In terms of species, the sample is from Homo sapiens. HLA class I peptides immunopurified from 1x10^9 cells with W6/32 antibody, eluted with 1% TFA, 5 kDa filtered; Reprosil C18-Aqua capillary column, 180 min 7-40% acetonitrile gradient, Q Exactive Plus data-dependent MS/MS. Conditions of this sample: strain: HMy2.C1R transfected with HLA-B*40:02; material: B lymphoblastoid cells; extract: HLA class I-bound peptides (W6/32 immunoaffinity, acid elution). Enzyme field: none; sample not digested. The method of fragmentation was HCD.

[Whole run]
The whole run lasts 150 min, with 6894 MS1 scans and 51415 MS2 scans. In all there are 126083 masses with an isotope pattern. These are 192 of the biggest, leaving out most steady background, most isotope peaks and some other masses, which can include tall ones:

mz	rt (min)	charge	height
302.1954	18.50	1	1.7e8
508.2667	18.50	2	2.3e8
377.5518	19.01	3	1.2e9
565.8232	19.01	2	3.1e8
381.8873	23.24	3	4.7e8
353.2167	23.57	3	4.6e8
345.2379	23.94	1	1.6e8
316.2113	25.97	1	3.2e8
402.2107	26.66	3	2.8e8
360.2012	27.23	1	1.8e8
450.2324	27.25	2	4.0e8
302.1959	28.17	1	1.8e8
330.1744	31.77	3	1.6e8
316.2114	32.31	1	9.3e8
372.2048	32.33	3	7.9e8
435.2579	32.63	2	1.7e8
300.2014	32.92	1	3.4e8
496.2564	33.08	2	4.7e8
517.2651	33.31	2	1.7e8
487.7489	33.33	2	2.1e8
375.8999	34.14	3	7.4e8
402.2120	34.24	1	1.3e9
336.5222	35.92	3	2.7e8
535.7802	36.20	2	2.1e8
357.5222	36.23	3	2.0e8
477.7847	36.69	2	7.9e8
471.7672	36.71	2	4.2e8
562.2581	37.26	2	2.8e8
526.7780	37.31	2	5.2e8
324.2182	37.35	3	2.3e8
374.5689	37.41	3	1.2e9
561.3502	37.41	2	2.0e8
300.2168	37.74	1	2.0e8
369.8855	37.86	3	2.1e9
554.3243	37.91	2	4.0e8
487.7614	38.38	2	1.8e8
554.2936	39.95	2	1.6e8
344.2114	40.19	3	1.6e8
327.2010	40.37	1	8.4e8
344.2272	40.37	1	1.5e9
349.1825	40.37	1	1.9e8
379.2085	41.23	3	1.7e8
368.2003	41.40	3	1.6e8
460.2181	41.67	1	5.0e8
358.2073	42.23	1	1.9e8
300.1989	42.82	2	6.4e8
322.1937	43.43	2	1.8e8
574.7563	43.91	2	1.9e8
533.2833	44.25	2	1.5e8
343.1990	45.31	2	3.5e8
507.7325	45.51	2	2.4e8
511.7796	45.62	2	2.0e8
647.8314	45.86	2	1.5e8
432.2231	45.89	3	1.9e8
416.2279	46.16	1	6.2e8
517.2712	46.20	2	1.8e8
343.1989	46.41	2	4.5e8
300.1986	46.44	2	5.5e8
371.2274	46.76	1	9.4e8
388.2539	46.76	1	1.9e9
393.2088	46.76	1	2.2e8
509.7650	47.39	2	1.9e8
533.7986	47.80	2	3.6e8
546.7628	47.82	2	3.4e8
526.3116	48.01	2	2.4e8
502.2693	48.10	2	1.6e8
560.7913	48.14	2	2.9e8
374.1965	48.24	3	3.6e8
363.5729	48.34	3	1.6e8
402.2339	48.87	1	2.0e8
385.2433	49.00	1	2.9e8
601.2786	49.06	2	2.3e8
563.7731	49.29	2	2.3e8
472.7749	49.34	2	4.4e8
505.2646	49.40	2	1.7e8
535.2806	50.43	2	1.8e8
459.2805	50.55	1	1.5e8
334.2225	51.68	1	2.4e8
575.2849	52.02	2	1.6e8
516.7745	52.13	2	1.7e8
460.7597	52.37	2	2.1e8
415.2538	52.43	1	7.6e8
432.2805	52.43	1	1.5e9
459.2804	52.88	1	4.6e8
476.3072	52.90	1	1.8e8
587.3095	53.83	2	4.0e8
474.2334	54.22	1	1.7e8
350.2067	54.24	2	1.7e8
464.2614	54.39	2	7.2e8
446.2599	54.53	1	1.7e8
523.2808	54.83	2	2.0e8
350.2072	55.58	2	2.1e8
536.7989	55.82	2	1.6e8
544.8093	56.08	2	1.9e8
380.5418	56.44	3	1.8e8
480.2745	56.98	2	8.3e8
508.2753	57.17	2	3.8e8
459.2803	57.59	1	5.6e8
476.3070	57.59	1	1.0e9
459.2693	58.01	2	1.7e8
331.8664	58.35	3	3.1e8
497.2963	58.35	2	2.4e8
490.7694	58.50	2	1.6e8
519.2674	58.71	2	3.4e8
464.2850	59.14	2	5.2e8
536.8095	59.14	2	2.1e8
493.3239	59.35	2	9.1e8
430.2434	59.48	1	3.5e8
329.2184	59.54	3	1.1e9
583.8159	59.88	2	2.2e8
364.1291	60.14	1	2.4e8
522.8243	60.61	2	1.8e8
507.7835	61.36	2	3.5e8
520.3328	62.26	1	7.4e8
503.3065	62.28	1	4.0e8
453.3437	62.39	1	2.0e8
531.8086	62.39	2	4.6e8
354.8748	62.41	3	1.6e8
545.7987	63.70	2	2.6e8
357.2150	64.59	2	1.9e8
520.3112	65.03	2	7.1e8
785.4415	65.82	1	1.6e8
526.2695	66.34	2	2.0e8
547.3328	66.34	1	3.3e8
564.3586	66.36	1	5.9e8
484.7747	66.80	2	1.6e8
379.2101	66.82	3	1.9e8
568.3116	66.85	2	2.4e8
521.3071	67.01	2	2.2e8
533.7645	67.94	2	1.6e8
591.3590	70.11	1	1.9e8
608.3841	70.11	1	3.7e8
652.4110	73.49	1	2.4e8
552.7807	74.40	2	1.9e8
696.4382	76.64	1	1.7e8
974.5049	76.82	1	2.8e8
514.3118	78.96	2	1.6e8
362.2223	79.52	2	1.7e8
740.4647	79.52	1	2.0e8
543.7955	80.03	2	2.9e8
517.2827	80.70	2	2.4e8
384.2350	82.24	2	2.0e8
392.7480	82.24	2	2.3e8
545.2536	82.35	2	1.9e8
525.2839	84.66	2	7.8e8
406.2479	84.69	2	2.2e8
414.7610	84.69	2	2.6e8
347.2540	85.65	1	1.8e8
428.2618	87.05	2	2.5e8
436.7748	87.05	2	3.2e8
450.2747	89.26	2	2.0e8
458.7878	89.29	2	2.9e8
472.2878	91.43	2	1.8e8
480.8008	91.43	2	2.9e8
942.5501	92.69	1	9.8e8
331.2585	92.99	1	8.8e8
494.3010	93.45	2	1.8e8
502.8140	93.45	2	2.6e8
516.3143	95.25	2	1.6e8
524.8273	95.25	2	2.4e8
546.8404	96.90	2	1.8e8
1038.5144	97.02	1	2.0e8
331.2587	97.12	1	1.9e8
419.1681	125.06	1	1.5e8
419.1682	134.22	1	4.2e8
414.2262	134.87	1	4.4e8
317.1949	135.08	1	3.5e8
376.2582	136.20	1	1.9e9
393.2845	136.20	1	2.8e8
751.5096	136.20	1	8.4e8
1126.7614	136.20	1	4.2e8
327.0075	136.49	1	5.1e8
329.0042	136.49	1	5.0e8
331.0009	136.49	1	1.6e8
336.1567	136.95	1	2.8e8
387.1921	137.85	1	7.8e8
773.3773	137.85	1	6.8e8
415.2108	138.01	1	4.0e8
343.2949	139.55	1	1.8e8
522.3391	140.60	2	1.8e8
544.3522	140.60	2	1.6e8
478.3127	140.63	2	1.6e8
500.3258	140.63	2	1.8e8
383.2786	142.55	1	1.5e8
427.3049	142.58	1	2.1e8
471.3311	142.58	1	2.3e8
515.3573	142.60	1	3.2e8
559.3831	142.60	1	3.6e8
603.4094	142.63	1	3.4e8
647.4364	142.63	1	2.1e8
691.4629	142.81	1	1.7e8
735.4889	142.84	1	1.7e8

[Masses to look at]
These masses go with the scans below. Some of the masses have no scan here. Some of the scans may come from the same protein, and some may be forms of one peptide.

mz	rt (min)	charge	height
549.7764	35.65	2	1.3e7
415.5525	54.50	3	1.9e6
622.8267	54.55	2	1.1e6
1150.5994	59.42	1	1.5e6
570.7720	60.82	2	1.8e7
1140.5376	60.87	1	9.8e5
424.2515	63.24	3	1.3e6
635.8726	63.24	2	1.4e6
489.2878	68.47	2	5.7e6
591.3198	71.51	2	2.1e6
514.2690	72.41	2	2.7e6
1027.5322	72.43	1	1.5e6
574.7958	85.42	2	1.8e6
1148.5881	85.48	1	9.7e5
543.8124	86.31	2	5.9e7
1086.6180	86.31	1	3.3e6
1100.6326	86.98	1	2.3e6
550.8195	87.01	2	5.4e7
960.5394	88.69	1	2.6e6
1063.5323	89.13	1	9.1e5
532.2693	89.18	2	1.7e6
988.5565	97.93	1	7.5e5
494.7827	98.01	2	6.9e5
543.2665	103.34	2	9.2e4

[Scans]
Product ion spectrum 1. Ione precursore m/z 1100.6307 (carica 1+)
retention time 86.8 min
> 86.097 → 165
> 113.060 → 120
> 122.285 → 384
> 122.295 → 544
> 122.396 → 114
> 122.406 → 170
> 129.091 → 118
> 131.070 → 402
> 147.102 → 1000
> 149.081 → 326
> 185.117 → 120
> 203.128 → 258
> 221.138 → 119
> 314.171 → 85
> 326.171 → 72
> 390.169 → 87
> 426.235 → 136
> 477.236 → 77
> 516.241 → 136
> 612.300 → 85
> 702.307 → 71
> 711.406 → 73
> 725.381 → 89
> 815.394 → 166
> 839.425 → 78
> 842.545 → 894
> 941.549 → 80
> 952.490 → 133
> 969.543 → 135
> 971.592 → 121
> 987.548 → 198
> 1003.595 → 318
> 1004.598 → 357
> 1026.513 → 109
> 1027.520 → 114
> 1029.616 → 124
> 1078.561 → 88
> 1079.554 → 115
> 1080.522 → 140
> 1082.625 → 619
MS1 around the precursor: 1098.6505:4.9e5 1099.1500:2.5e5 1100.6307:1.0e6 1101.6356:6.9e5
Possible sequences:
1) EETRLLNIL - 99%
Protein: Condensin complex subunit 1 (NCAPD2, Q15021)
Annotation: Imm-L/I at 86.097 | b4 at 516.241 | b5-NH3 at 612.300 | b6-NH3 at 725.381 | b7-NH3 at 839.425 | y7 at 842.545 | b8 at 969.543 | y8 at 971.592 | prec-H2O at 1082.625

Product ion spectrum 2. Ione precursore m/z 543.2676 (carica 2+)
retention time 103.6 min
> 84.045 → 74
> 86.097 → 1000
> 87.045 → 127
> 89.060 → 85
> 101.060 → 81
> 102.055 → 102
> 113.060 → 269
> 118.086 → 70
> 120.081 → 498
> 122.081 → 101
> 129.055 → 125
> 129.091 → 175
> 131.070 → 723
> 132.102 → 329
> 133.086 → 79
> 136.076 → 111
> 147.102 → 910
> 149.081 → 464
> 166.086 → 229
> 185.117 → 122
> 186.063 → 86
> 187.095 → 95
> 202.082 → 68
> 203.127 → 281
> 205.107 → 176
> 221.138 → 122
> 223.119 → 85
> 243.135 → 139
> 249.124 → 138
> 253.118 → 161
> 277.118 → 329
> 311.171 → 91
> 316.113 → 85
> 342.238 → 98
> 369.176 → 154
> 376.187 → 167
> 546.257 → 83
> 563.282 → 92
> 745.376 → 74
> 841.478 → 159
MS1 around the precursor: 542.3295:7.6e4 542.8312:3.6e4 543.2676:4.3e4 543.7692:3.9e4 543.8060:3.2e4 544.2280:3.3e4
Possible sequences:
1) FEVFPVNSF - 99%
Protein: Unconventional myosin-Ig (MYO1G, B0I1T2)
Annotation: Imm-E-H2O at 84.045 | Imm-E at 102.055 | Imm-F at 120.081 | y1 at 166.086 | a2 at 249.124 | y2 at 253.118 | b2 at 277.118 | int. PVN at 311.171 | b3 at 376.187 | y5-NH3 at 546.257 | y5 at 563.282

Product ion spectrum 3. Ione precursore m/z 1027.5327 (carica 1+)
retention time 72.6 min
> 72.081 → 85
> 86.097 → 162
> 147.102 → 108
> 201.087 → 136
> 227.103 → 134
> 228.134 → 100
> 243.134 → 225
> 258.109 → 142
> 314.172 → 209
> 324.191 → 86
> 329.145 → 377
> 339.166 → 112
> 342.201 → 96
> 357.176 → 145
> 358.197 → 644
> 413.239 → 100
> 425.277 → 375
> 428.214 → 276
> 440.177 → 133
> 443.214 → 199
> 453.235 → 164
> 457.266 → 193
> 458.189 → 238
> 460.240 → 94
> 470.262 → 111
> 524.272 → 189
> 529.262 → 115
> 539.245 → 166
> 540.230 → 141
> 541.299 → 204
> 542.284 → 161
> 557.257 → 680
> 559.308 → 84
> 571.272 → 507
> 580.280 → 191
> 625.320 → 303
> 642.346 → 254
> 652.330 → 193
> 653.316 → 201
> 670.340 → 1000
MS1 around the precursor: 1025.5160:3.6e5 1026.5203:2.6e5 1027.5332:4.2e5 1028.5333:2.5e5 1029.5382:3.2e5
Possible sequences:
1) IEAEQVPEL - 99%
Protein: Proteasome adapter and scaffold protein ECM29 (ECPAS, Q5VYK3)
Annotation: Imm-V at 72.081 | Imm-L/I at 86.097 | int. EA at 201.087 | int. PE at 227.103 | int. QV at 228.134 | b2 at 243.134 | int. EQ at 258.109 | b3 at 314.172 | int. AEQ at 329.145 | int. EQV-H2O at 339.166 | int. EQV at 357.176 | y3 at 358.197 | int. AEQV at 428.214 | b4 at 443.214 | y4 at 457.266 | int. EAEQ at 458.189 | b5 at 571.272 | a6 at 642.346 | b6-H2O at 652.330 | b6-NH3 at 653.316 | b6 at 670.340

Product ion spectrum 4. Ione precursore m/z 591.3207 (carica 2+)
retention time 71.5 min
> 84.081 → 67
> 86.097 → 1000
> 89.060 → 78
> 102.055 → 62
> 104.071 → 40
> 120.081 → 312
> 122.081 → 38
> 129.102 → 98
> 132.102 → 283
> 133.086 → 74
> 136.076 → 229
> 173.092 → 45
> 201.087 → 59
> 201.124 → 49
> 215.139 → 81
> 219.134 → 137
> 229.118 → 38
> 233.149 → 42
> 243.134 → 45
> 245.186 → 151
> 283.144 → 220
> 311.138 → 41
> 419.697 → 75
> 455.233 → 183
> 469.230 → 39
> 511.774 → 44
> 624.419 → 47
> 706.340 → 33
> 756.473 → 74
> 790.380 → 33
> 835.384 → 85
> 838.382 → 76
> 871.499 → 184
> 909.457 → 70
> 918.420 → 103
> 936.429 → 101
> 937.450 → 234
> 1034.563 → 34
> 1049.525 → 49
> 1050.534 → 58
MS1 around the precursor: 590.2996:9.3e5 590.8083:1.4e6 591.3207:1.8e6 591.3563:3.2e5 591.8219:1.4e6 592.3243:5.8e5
Possible sequences:
1) FYDQRQVLL - 95%
Protein: Phosphatidylinositol N-acetylglucosaminyltransferase subunit Q (PIGQ, Q9BRB3)
Annotation: Imm-L/I at 86.097 | Imm-F at 120.081 | y1 at 132.102 | Imm-Y at 136.076 | y2 at 245.186 | a2 at 283.144 | b2 at 311.138 | b6^2 at 419.697 | b7^2 at 469.230 | y6 at 756.473 | b6 at 838.382 | y7 at 871.499 | a7 at 909.457 | b7 at 937.450 | y8 at 1034.563 | b8 at 1050.534

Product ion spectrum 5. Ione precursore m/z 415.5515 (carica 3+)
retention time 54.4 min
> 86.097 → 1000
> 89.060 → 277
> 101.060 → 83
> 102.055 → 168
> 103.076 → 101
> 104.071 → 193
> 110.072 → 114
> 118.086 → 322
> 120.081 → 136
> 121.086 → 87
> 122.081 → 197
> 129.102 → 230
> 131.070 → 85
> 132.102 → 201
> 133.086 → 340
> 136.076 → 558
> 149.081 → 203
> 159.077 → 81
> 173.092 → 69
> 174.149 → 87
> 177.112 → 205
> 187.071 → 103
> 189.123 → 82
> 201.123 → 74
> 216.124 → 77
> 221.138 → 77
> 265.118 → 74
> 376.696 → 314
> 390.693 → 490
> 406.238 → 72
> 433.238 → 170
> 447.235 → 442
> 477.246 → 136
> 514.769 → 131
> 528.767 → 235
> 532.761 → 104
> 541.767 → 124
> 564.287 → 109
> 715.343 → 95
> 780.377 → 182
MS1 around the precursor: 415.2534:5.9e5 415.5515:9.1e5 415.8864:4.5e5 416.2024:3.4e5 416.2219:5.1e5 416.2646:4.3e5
Possible sequences:
1) YERPPHLYAV - 90%
Protein: Unconventional myosin-Ig (MYO1G, B0I1T2)
Annotation: Imm-L/I at 86.097 | Imm-E at 102.055 | Imm-H at 110.072 | y1 at 118.086 | Imm-Y at 136.076 | y2 at 189.123 | a2 at 265.118 | b6^2 at 390.693 | b7^2 at 447.235 | b8^2 at 528.767 | b9^2 at 564.287 | b6 at 780.377

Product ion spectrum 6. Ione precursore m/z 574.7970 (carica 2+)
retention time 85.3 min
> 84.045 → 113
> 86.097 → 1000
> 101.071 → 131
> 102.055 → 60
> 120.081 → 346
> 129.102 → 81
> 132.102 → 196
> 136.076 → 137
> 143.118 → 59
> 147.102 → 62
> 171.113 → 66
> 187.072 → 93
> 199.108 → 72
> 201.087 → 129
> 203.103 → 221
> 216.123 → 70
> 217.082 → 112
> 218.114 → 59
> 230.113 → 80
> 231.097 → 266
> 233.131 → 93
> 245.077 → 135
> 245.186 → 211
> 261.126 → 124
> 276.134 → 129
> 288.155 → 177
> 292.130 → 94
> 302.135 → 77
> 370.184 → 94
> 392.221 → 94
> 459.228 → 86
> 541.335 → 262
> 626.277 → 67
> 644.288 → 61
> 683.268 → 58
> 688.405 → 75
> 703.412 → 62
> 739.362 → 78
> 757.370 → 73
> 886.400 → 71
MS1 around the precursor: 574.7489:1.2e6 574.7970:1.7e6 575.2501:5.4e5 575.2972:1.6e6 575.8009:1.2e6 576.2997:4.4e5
Possible sequences:
1) TEAGSPTIM(ox)LL - 99%
Protein: Helicase-like transcription factor (HLTF, Q14527)
Annotation: Imm-E-H2O at 84.045 | Imm-L/I at 86.097 | Imm-E at 102.055 | y1 at 132.102 | int. PT-CO at 171.113 | int. PT at 199.108 | int. EA at 201.087 | a2 at 203.103 | b2 at 231.097 | int. IM(ox)-CO at 233.131 | y2 at 245.186 | int. IM(ox) at 261.126 | b3 at 302.135 | y3 at 392.221 | int. PTIM(ox) at 459.228 | b7-H2O at 626.277 | b7 at 644.288 | y6 at 703.412 | b8-H2O at 739.362 | b8 at 757.370 | b9-H2O at 886.400

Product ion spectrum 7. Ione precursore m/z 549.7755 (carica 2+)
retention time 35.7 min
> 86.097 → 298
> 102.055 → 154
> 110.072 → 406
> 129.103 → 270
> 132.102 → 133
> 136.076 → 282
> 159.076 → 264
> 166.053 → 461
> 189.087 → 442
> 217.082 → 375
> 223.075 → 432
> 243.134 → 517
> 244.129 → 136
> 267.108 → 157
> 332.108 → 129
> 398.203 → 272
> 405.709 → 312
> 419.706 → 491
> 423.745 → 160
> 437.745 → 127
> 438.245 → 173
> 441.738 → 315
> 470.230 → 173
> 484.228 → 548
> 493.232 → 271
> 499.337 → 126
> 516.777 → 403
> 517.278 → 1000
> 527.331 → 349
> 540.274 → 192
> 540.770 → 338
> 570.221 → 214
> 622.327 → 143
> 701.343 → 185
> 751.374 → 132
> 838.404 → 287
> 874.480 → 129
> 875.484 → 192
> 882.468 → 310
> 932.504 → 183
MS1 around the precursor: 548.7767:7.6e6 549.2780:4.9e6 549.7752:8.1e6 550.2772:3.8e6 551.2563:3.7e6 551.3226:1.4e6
Possible sequences:
1) SEDKQLHEL - 99%
Protein: Unconventional myosin-Ig (MYO1G, B0I1T2)
Annotation: Imm-L/I at 86.097 | Imm-E at 102.055 | Imm-H at 110.072 | y1 at 132.102 | a2 at 189.087 | b2 at 217.082 | y2-H2O at 243.134 | int. DK at 244.129 | int. HE at 267.108 | b3 at 332.108 | y3 at 398.203 | b7^2 at 419.706 | y7^2 at 441.738 | b8^2 at 484.228 | prec-H2O^2 at 540.770 | b6 at 701.343 | b7 at 838.404 | y7 at 882.468

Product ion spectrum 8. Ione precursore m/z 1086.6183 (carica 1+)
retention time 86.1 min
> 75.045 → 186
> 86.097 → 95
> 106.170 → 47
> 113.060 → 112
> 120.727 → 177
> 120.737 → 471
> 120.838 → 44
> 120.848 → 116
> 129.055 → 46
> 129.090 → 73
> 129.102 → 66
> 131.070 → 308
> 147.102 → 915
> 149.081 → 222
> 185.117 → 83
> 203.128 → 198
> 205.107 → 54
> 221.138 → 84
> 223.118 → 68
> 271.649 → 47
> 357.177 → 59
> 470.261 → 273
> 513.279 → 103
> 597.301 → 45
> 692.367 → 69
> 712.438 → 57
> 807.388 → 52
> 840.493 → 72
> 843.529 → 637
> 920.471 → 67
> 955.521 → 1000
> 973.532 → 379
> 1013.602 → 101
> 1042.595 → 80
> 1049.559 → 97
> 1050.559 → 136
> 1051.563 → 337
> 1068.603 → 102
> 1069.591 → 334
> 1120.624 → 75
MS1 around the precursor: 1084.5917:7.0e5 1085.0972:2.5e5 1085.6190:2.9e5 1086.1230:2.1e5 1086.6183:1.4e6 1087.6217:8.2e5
Possible sequences:
1) NEIRTLIDL - 98%
Protein: Helicase-like transcription factor (HLTF, Q14527)
Annotation: Imm-L/I at 86.097 | b3 at 357.177 | b4 at 513.279 | b5-NH3 at 597.301 | y6-H2O at 712.438 | b7 at 840.493 | y7 at 843.529 | b8 at 955.521 | prec-H2O at 1068.603 | prec-NH3 at 1069.591

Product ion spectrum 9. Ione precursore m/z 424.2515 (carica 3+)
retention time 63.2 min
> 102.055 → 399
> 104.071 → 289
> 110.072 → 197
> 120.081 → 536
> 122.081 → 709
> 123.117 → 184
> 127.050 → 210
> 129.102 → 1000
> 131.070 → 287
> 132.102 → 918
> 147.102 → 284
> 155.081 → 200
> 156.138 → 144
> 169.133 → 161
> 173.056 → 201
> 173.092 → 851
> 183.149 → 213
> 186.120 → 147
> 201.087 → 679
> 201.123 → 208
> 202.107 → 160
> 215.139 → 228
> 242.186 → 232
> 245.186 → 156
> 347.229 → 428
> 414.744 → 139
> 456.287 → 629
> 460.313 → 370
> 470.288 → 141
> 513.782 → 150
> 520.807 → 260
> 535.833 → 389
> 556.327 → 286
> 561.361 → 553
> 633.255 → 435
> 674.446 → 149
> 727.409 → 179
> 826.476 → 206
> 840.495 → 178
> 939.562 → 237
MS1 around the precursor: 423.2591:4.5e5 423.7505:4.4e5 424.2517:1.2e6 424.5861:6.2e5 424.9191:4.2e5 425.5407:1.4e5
Possible sequences:
1) AEVERVKDVLL - 85%
Protein: Unconventional myosin-Ig (MYO1G, B0I1T2)
Annotation: Imm-E at 102.055 | y1 at 132.102 | a2 at 173.092 | b2 at 201.087 | y2 at 245.186 | b9^2 at 513.782 | y9^2 at 535.833

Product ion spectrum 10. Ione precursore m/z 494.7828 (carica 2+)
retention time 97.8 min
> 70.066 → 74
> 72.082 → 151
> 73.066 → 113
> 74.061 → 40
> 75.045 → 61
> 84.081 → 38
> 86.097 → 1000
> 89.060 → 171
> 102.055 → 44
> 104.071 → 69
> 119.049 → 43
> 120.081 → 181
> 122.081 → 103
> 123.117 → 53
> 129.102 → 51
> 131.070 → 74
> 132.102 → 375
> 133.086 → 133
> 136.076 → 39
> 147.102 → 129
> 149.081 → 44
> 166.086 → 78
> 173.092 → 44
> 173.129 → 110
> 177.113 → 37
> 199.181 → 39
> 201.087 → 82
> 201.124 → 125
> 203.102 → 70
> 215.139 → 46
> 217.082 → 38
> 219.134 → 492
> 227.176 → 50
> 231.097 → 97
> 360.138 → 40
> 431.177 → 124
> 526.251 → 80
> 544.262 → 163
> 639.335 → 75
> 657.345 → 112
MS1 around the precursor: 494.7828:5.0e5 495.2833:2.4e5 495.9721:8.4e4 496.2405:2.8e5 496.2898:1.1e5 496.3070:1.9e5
Possible sequences:
1) TEEAILISL - 99%
Protein: 28S rRNA (uridine-N(3))-methyltransferase (SPOUT1, Q5T280)
Annotation: a1 at 74.061 | Imm-L/I at 86.097 | Imm-E at 102.055 | y1 at 132.102 | int. EA-CO at 173.092 | int. IL-CO at 199.181 | int. EA at 201.087 | y2-H2O at 201.124 | a2 at 203.102 | y2 at 219.134 | int. IL at 227.176 | b2 at 231.097 | b3 at 360.138 | b4 at 431.177 | b5-H2O at 526.251 | b5 at 544.262 | b6-H2O at 639.335 | b6 at 657.345

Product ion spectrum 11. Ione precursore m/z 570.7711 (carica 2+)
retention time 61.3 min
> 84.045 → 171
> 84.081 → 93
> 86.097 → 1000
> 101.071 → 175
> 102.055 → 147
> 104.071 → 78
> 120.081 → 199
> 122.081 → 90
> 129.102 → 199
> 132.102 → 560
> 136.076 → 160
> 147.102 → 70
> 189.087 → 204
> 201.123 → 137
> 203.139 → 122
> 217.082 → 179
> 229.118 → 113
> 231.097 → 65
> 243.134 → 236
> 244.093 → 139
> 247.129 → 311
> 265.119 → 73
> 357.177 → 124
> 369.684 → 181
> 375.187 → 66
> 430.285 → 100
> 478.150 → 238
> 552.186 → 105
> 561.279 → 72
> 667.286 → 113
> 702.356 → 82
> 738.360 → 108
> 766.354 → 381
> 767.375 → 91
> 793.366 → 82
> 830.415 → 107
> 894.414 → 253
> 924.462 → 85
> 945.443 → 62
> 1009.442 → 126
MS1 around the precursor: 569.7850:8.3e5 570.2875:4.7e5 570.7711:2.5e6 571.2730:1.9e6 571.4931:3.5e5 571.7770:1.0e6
Possible sequences:
1) SEM(ox)RFVQDL - 99%
Protein: Death-associated protein kinase 3 (DAPK3, O43293)
Annotation: Imm-E-H2O at 84.045 | Imm-L/I at 86.097 | Imm-Q at 101.071 | Imm-E at 102.055 | Imm-F at 120.081 | y1 at 132.102 | a2 at 189.087 | b2 at 217.082 | y2-H2O at 229.118 | int. QD at 244.093 | y2 at 247.129 | y3-H2O at 357.177 | y3 at 375.187 | b5 at 667.286 | b6-CH4SO at 702.356 | a6 at 738.360 | b6 at 766.354 | b7-CH4SO at 830.415 | b7 at 894.414 | y7 at 924.462 | b8-CH4SO at 945.443 | b8 at 1009.442

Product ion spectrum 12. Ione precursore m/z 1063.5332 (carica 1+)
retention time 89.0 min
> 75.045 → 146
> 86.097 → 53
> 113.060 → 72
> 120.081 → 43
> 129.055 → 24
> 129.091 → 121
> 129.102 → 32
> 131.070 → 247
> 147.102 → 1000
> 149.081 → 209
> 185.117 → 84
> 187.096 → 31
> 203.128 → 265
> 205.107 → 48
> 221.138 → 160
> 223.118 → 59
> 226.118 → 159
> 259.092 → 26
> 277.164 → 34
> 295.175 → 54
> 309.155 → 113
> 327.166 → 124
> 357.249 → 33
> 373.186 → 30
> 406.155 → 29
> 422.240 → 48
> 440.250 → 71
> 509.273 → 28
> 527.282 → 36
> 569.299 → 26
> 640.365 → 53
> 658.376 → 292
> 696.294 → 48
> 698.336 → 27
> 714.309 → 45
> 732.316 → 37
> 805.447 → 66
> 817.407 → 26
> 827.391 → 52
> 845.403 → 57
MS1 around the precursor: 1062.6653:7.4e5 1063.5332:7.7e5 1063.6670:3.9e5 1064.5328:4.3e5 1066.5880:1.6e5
Possible sequences:
1) EEFPQTLSL - 99%
Protein: Centrosomal protein of 68 kDa (CEP68, Q76N32)
Annotation: Imm-L/I at 86.097 | Imm-F at 120.081 | b2 at 259.092 | b3 at 406.155 | y6-H2O at 640.365 | y6 at 658.376 | b6-H2O at 714.309 | b6 at 732.316 | y7 at 805.447 | a7 at 817.407 | b7-H2O at 827.391 | b7 at 845.403

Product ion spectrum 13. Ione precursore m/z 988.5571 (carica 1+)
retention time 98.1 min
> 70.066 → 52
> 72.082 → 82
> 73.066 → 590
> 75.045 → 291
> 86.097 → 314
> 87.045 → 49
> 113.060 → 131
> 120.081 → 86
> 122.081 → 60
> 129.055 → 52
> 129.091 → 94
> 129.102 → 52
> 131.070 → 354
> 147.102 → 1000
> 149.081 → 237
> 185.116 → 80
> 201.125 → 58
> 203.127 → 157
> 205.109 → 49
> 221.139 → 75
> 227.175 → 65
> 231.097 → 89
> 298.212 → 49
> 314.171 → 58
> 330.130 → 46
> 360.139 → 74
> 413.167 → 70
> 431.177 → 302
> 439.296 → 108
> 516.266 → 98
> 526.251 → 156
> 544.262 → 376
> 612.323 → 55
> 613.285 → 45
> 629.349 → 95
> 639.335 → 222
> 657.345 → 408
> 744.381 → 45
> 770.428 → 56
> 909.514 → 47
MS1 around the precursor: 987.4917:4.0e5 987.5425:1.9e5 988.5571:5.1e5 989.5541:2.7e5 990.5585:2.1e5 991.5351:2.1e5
Same neutral mass as scan 10, in a different charge state and at about the same time. The peaks in common include that scan's b2, b3, b4, b5 and b6.
Possible sequences:
1) TEEAILISL - 99%
Protein: 28S rRNA (uridine-N(3))-methyltransferase (SPOUT1, Q5T280)
Annotation: Imm-L/I at 86.097 | y2-H2O at 201.125 | b2 at 231.097 | int. AIL at 298.212 | int. EAI at 314.171 | int. EEA at 330.130 | b3 at 360.139 | b4-H2O at 413.167 | b4 at 431.177 | a5 at 516.266 | b5-H2O at 526.251 | b5 at 544.262 | a6 at 629.349 | b6-H2O at 639.335 | b6 at 657.345 | b7 at 770.428

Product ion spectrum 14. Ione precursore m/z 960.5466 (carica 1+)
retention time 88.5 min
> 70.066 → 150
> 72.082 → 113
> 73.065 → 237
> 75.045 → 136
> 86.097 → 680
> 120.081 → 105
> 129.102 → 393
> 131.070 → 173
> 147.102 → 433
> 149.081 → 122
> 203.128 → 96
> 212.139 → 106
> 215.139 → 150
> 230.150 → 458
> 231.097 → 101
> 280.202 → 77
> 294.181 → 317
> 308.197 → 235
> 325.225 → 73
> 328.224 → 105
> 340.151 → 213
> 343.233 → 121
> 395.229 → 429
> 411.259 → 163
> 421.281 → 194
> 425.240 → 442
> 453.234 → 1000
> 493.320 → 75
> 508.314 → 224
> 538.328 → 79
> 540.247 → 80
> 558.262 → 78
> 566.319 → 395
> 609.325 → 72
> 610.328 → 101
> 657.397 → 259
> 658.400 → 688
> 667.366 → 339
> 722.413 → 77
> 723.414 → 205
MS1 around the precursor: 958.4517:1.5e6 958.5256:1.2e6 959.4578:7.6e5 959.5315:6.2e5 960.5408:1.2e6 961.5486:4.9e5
Possible sequences:
1) (pyro)-QEVIITKF - 90%
Protein: Helicase-like transcription factor (HLTF, Q14527)
Annotation: Imm-V at 72.082 | Imm-L/I at 86.097 | Imm-F at 120.081 | int. TK-H2O at 212.139 | int. IT at 215.139 | int. TK at 230.150 | y2 at 294.181 | int. ITK-H2O at 325.225 | int. IIT at 328.224 | b3 at 340.151 | int. ITK at 343.233 | y3 at 395.229 | a4 at 425.240 | b4 at 453.234 | y4 at 508.314 | b5 at 566.319 | b6 at 667.366

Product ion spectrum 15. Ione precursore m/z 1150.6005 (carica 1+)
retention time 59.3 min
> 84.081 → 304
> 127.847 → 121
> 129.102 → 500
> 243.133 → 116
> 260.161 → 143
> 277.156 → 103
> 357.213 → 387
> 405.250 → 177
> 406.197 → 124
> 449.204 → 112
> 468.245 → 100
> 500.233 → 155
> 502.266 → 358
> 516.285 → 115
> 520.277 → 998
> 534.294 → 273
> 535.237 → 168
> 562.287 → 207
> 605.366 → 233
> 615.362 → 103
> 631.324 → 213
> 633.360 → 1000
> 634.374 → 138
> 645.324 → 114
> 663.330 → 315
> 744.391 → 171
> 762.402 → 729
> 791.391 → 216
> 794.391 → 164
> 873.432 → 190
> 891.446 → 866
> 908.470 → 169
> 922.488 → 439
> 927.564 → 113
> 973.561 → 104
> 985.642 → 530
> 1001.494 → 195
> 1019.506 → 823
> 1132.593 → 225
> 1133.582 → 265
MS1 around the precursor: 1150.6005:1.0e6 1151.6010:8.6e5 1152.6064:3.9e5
Possible sequences:
1) VEKYIEEQL - 99%
Protein: ADP-ribosylation factor-like protein 2-binding protein (ARL2BP, Q9Y2Y0)
Annotation: Imm-K-NH3 at 84.081 | int. IE at 243.133 | y2 at 260.161 | int. YI at 277.156 | b3 at 357.213 | int. KYI at 405.250 | int. YIE at 406.197 | y4-H2O at 500.233 | b4-H2O at 502.266 | b4 at 520.277 | int. EKYI at 534.294 | int. YIEE at 535.237 | a5 at 605.366 | y5 at 631.324 | b5 at 633.360 | b6-H2O at 744.391 | b6 at 762.402 | y6 at 794.391 | b7-H2O at 873.432 | b7 at 891.446 | y7 at 922.488 | b8-H2O at 1001.494 | b8 at 1019.506 | prec-H2O at 1132.593 | prec-NH3 at 1133.582

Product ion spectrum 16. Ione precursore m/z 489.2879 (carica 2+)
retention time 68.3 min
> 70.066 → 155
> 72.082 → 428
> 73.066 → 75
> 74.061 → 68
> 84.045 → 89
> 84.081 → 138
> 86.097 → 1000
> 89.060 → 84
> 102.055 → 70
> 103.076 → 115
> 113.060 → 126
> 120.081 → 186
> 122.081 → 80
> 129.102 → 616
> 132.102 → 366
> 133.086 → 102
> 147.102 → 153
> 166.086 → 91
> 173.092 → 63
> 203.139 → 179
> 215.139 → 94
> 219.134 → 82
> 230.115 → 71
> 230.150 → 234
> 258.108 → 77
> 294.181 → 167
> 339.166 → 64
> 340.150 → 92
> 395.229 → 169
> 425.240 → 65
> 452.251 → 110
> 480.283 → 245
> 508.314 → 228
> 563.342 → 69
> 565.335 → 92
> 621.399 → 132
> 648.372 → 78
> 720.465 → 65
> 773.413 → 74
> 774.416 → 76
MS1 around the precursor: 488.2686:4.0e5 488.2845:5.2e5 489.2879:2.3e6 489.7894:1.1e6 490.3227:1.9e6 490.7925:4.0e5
Compared with scan 14, this peptide measures about 17.02 Da heavier. Shared peaks include that scan's y2, y3 and y4.
Possible sequences:
1) QEVIITKF - 99%
Protein: Helicase-like transcription factor (HLTF, Q14527)
Annotation: Imm-V at 72.082 | Imm-T at 74.061 | Imm-E-H2O at 84.045 | Imm-K-NH3 at 84.081 | Imm-L/I at 86.097 | Imm-E at 102.055 | Imm-F at 120.081 | y1 at 166.086 | int. IT at 215.139 | a2 at 230.115 | int. TK at 230.150 | b2 at 258.108 | y2 at 294.181 | b3-H2O at 339.166 | b3-NH3 at 340.150 | y3 at 395.229 | b4-H2O at 452.251 | prec-H2O^2 at 480.283 | y4 at 508.314 | b5-H2O at 565.335 | y5 at 621.399 | y6 at 720.465

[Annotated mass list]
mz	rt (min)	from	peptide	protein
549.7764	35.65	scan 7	SEDKQLHEL	MYO1G
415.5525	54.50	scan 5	YERPPHLYAV	MYO1G
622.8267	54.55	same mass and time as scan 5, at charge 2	YERPPHLYAV	MYO1G
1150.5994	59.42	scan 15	VEKYIEEQL	ARL2BP
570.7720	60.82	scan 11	SEM(ox)RFVQDL	DAPK3
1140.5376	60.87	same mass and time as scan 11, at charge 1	SEM(ox)RFVQDL	DAPK3
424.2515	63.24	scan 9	AEVERVKDVLL	MYO1G
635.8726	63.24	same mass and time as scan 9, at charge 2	AEVERVKDVLL	MYO1G
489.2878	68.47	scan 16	QEVIITKF	HLTF
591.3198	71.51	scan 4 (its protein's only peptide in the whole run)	FYDQRQVLL	PIGQ (rests on one peptide)
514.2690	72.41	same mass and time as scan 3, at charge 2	IEAEQVPEL	ECPAS
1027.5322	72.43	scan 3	IEAEQVPEL	ECPAS
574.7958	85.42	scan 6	TEAGSPTIM(ox)LL	HLTF
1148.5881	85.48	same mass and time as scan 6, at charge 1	TEAGSPTIM(ox)LL	HLTF
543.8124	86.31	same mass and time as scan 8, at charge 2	NEIRTLIDL	HLTF
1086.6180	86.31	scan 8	NEIRTLIDL	HLTF
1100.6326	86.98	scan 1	EETRLLNIL	NCAPD2
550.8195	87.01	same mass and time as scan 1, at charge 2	EETRLLNIL	NCAPD2
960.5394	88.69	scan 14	(pyro)-QEVIITKF	HLTF
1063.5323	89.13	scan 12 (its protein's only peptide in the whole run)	EEFPQTLSL	CEP68 (rests on one peptide)
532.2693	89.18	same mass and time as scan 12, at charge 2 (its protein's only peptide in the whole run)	EEFPQTLSL	CEP68 (rests on one peptide)
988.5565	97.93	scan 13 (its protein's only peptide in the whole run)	TEEAILISL	SPOUT1 (rests on one peptide)
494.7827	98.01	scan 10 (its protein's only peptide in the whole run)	TEEAILISL	SPOUT1 (rests on one peptide)
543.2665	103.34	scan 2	FEVFPVNSF	MYO1G

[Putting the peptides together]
- Scans 2, 5, 7 and 9: 4 peptides of Unconventional myosin-Ig (MYO1G, B0I1T2). These scans cover residues 72-81, 129-139, 211-219 and 399-407 of its 1018 residues.
- Scans 6, 8, 14 and 16: 3 peptides of Helicase-like transcription factor (HLTF, Q14527). These scans cover residues 900-910, 953-960 and 1001-1009 of its 1009 residues.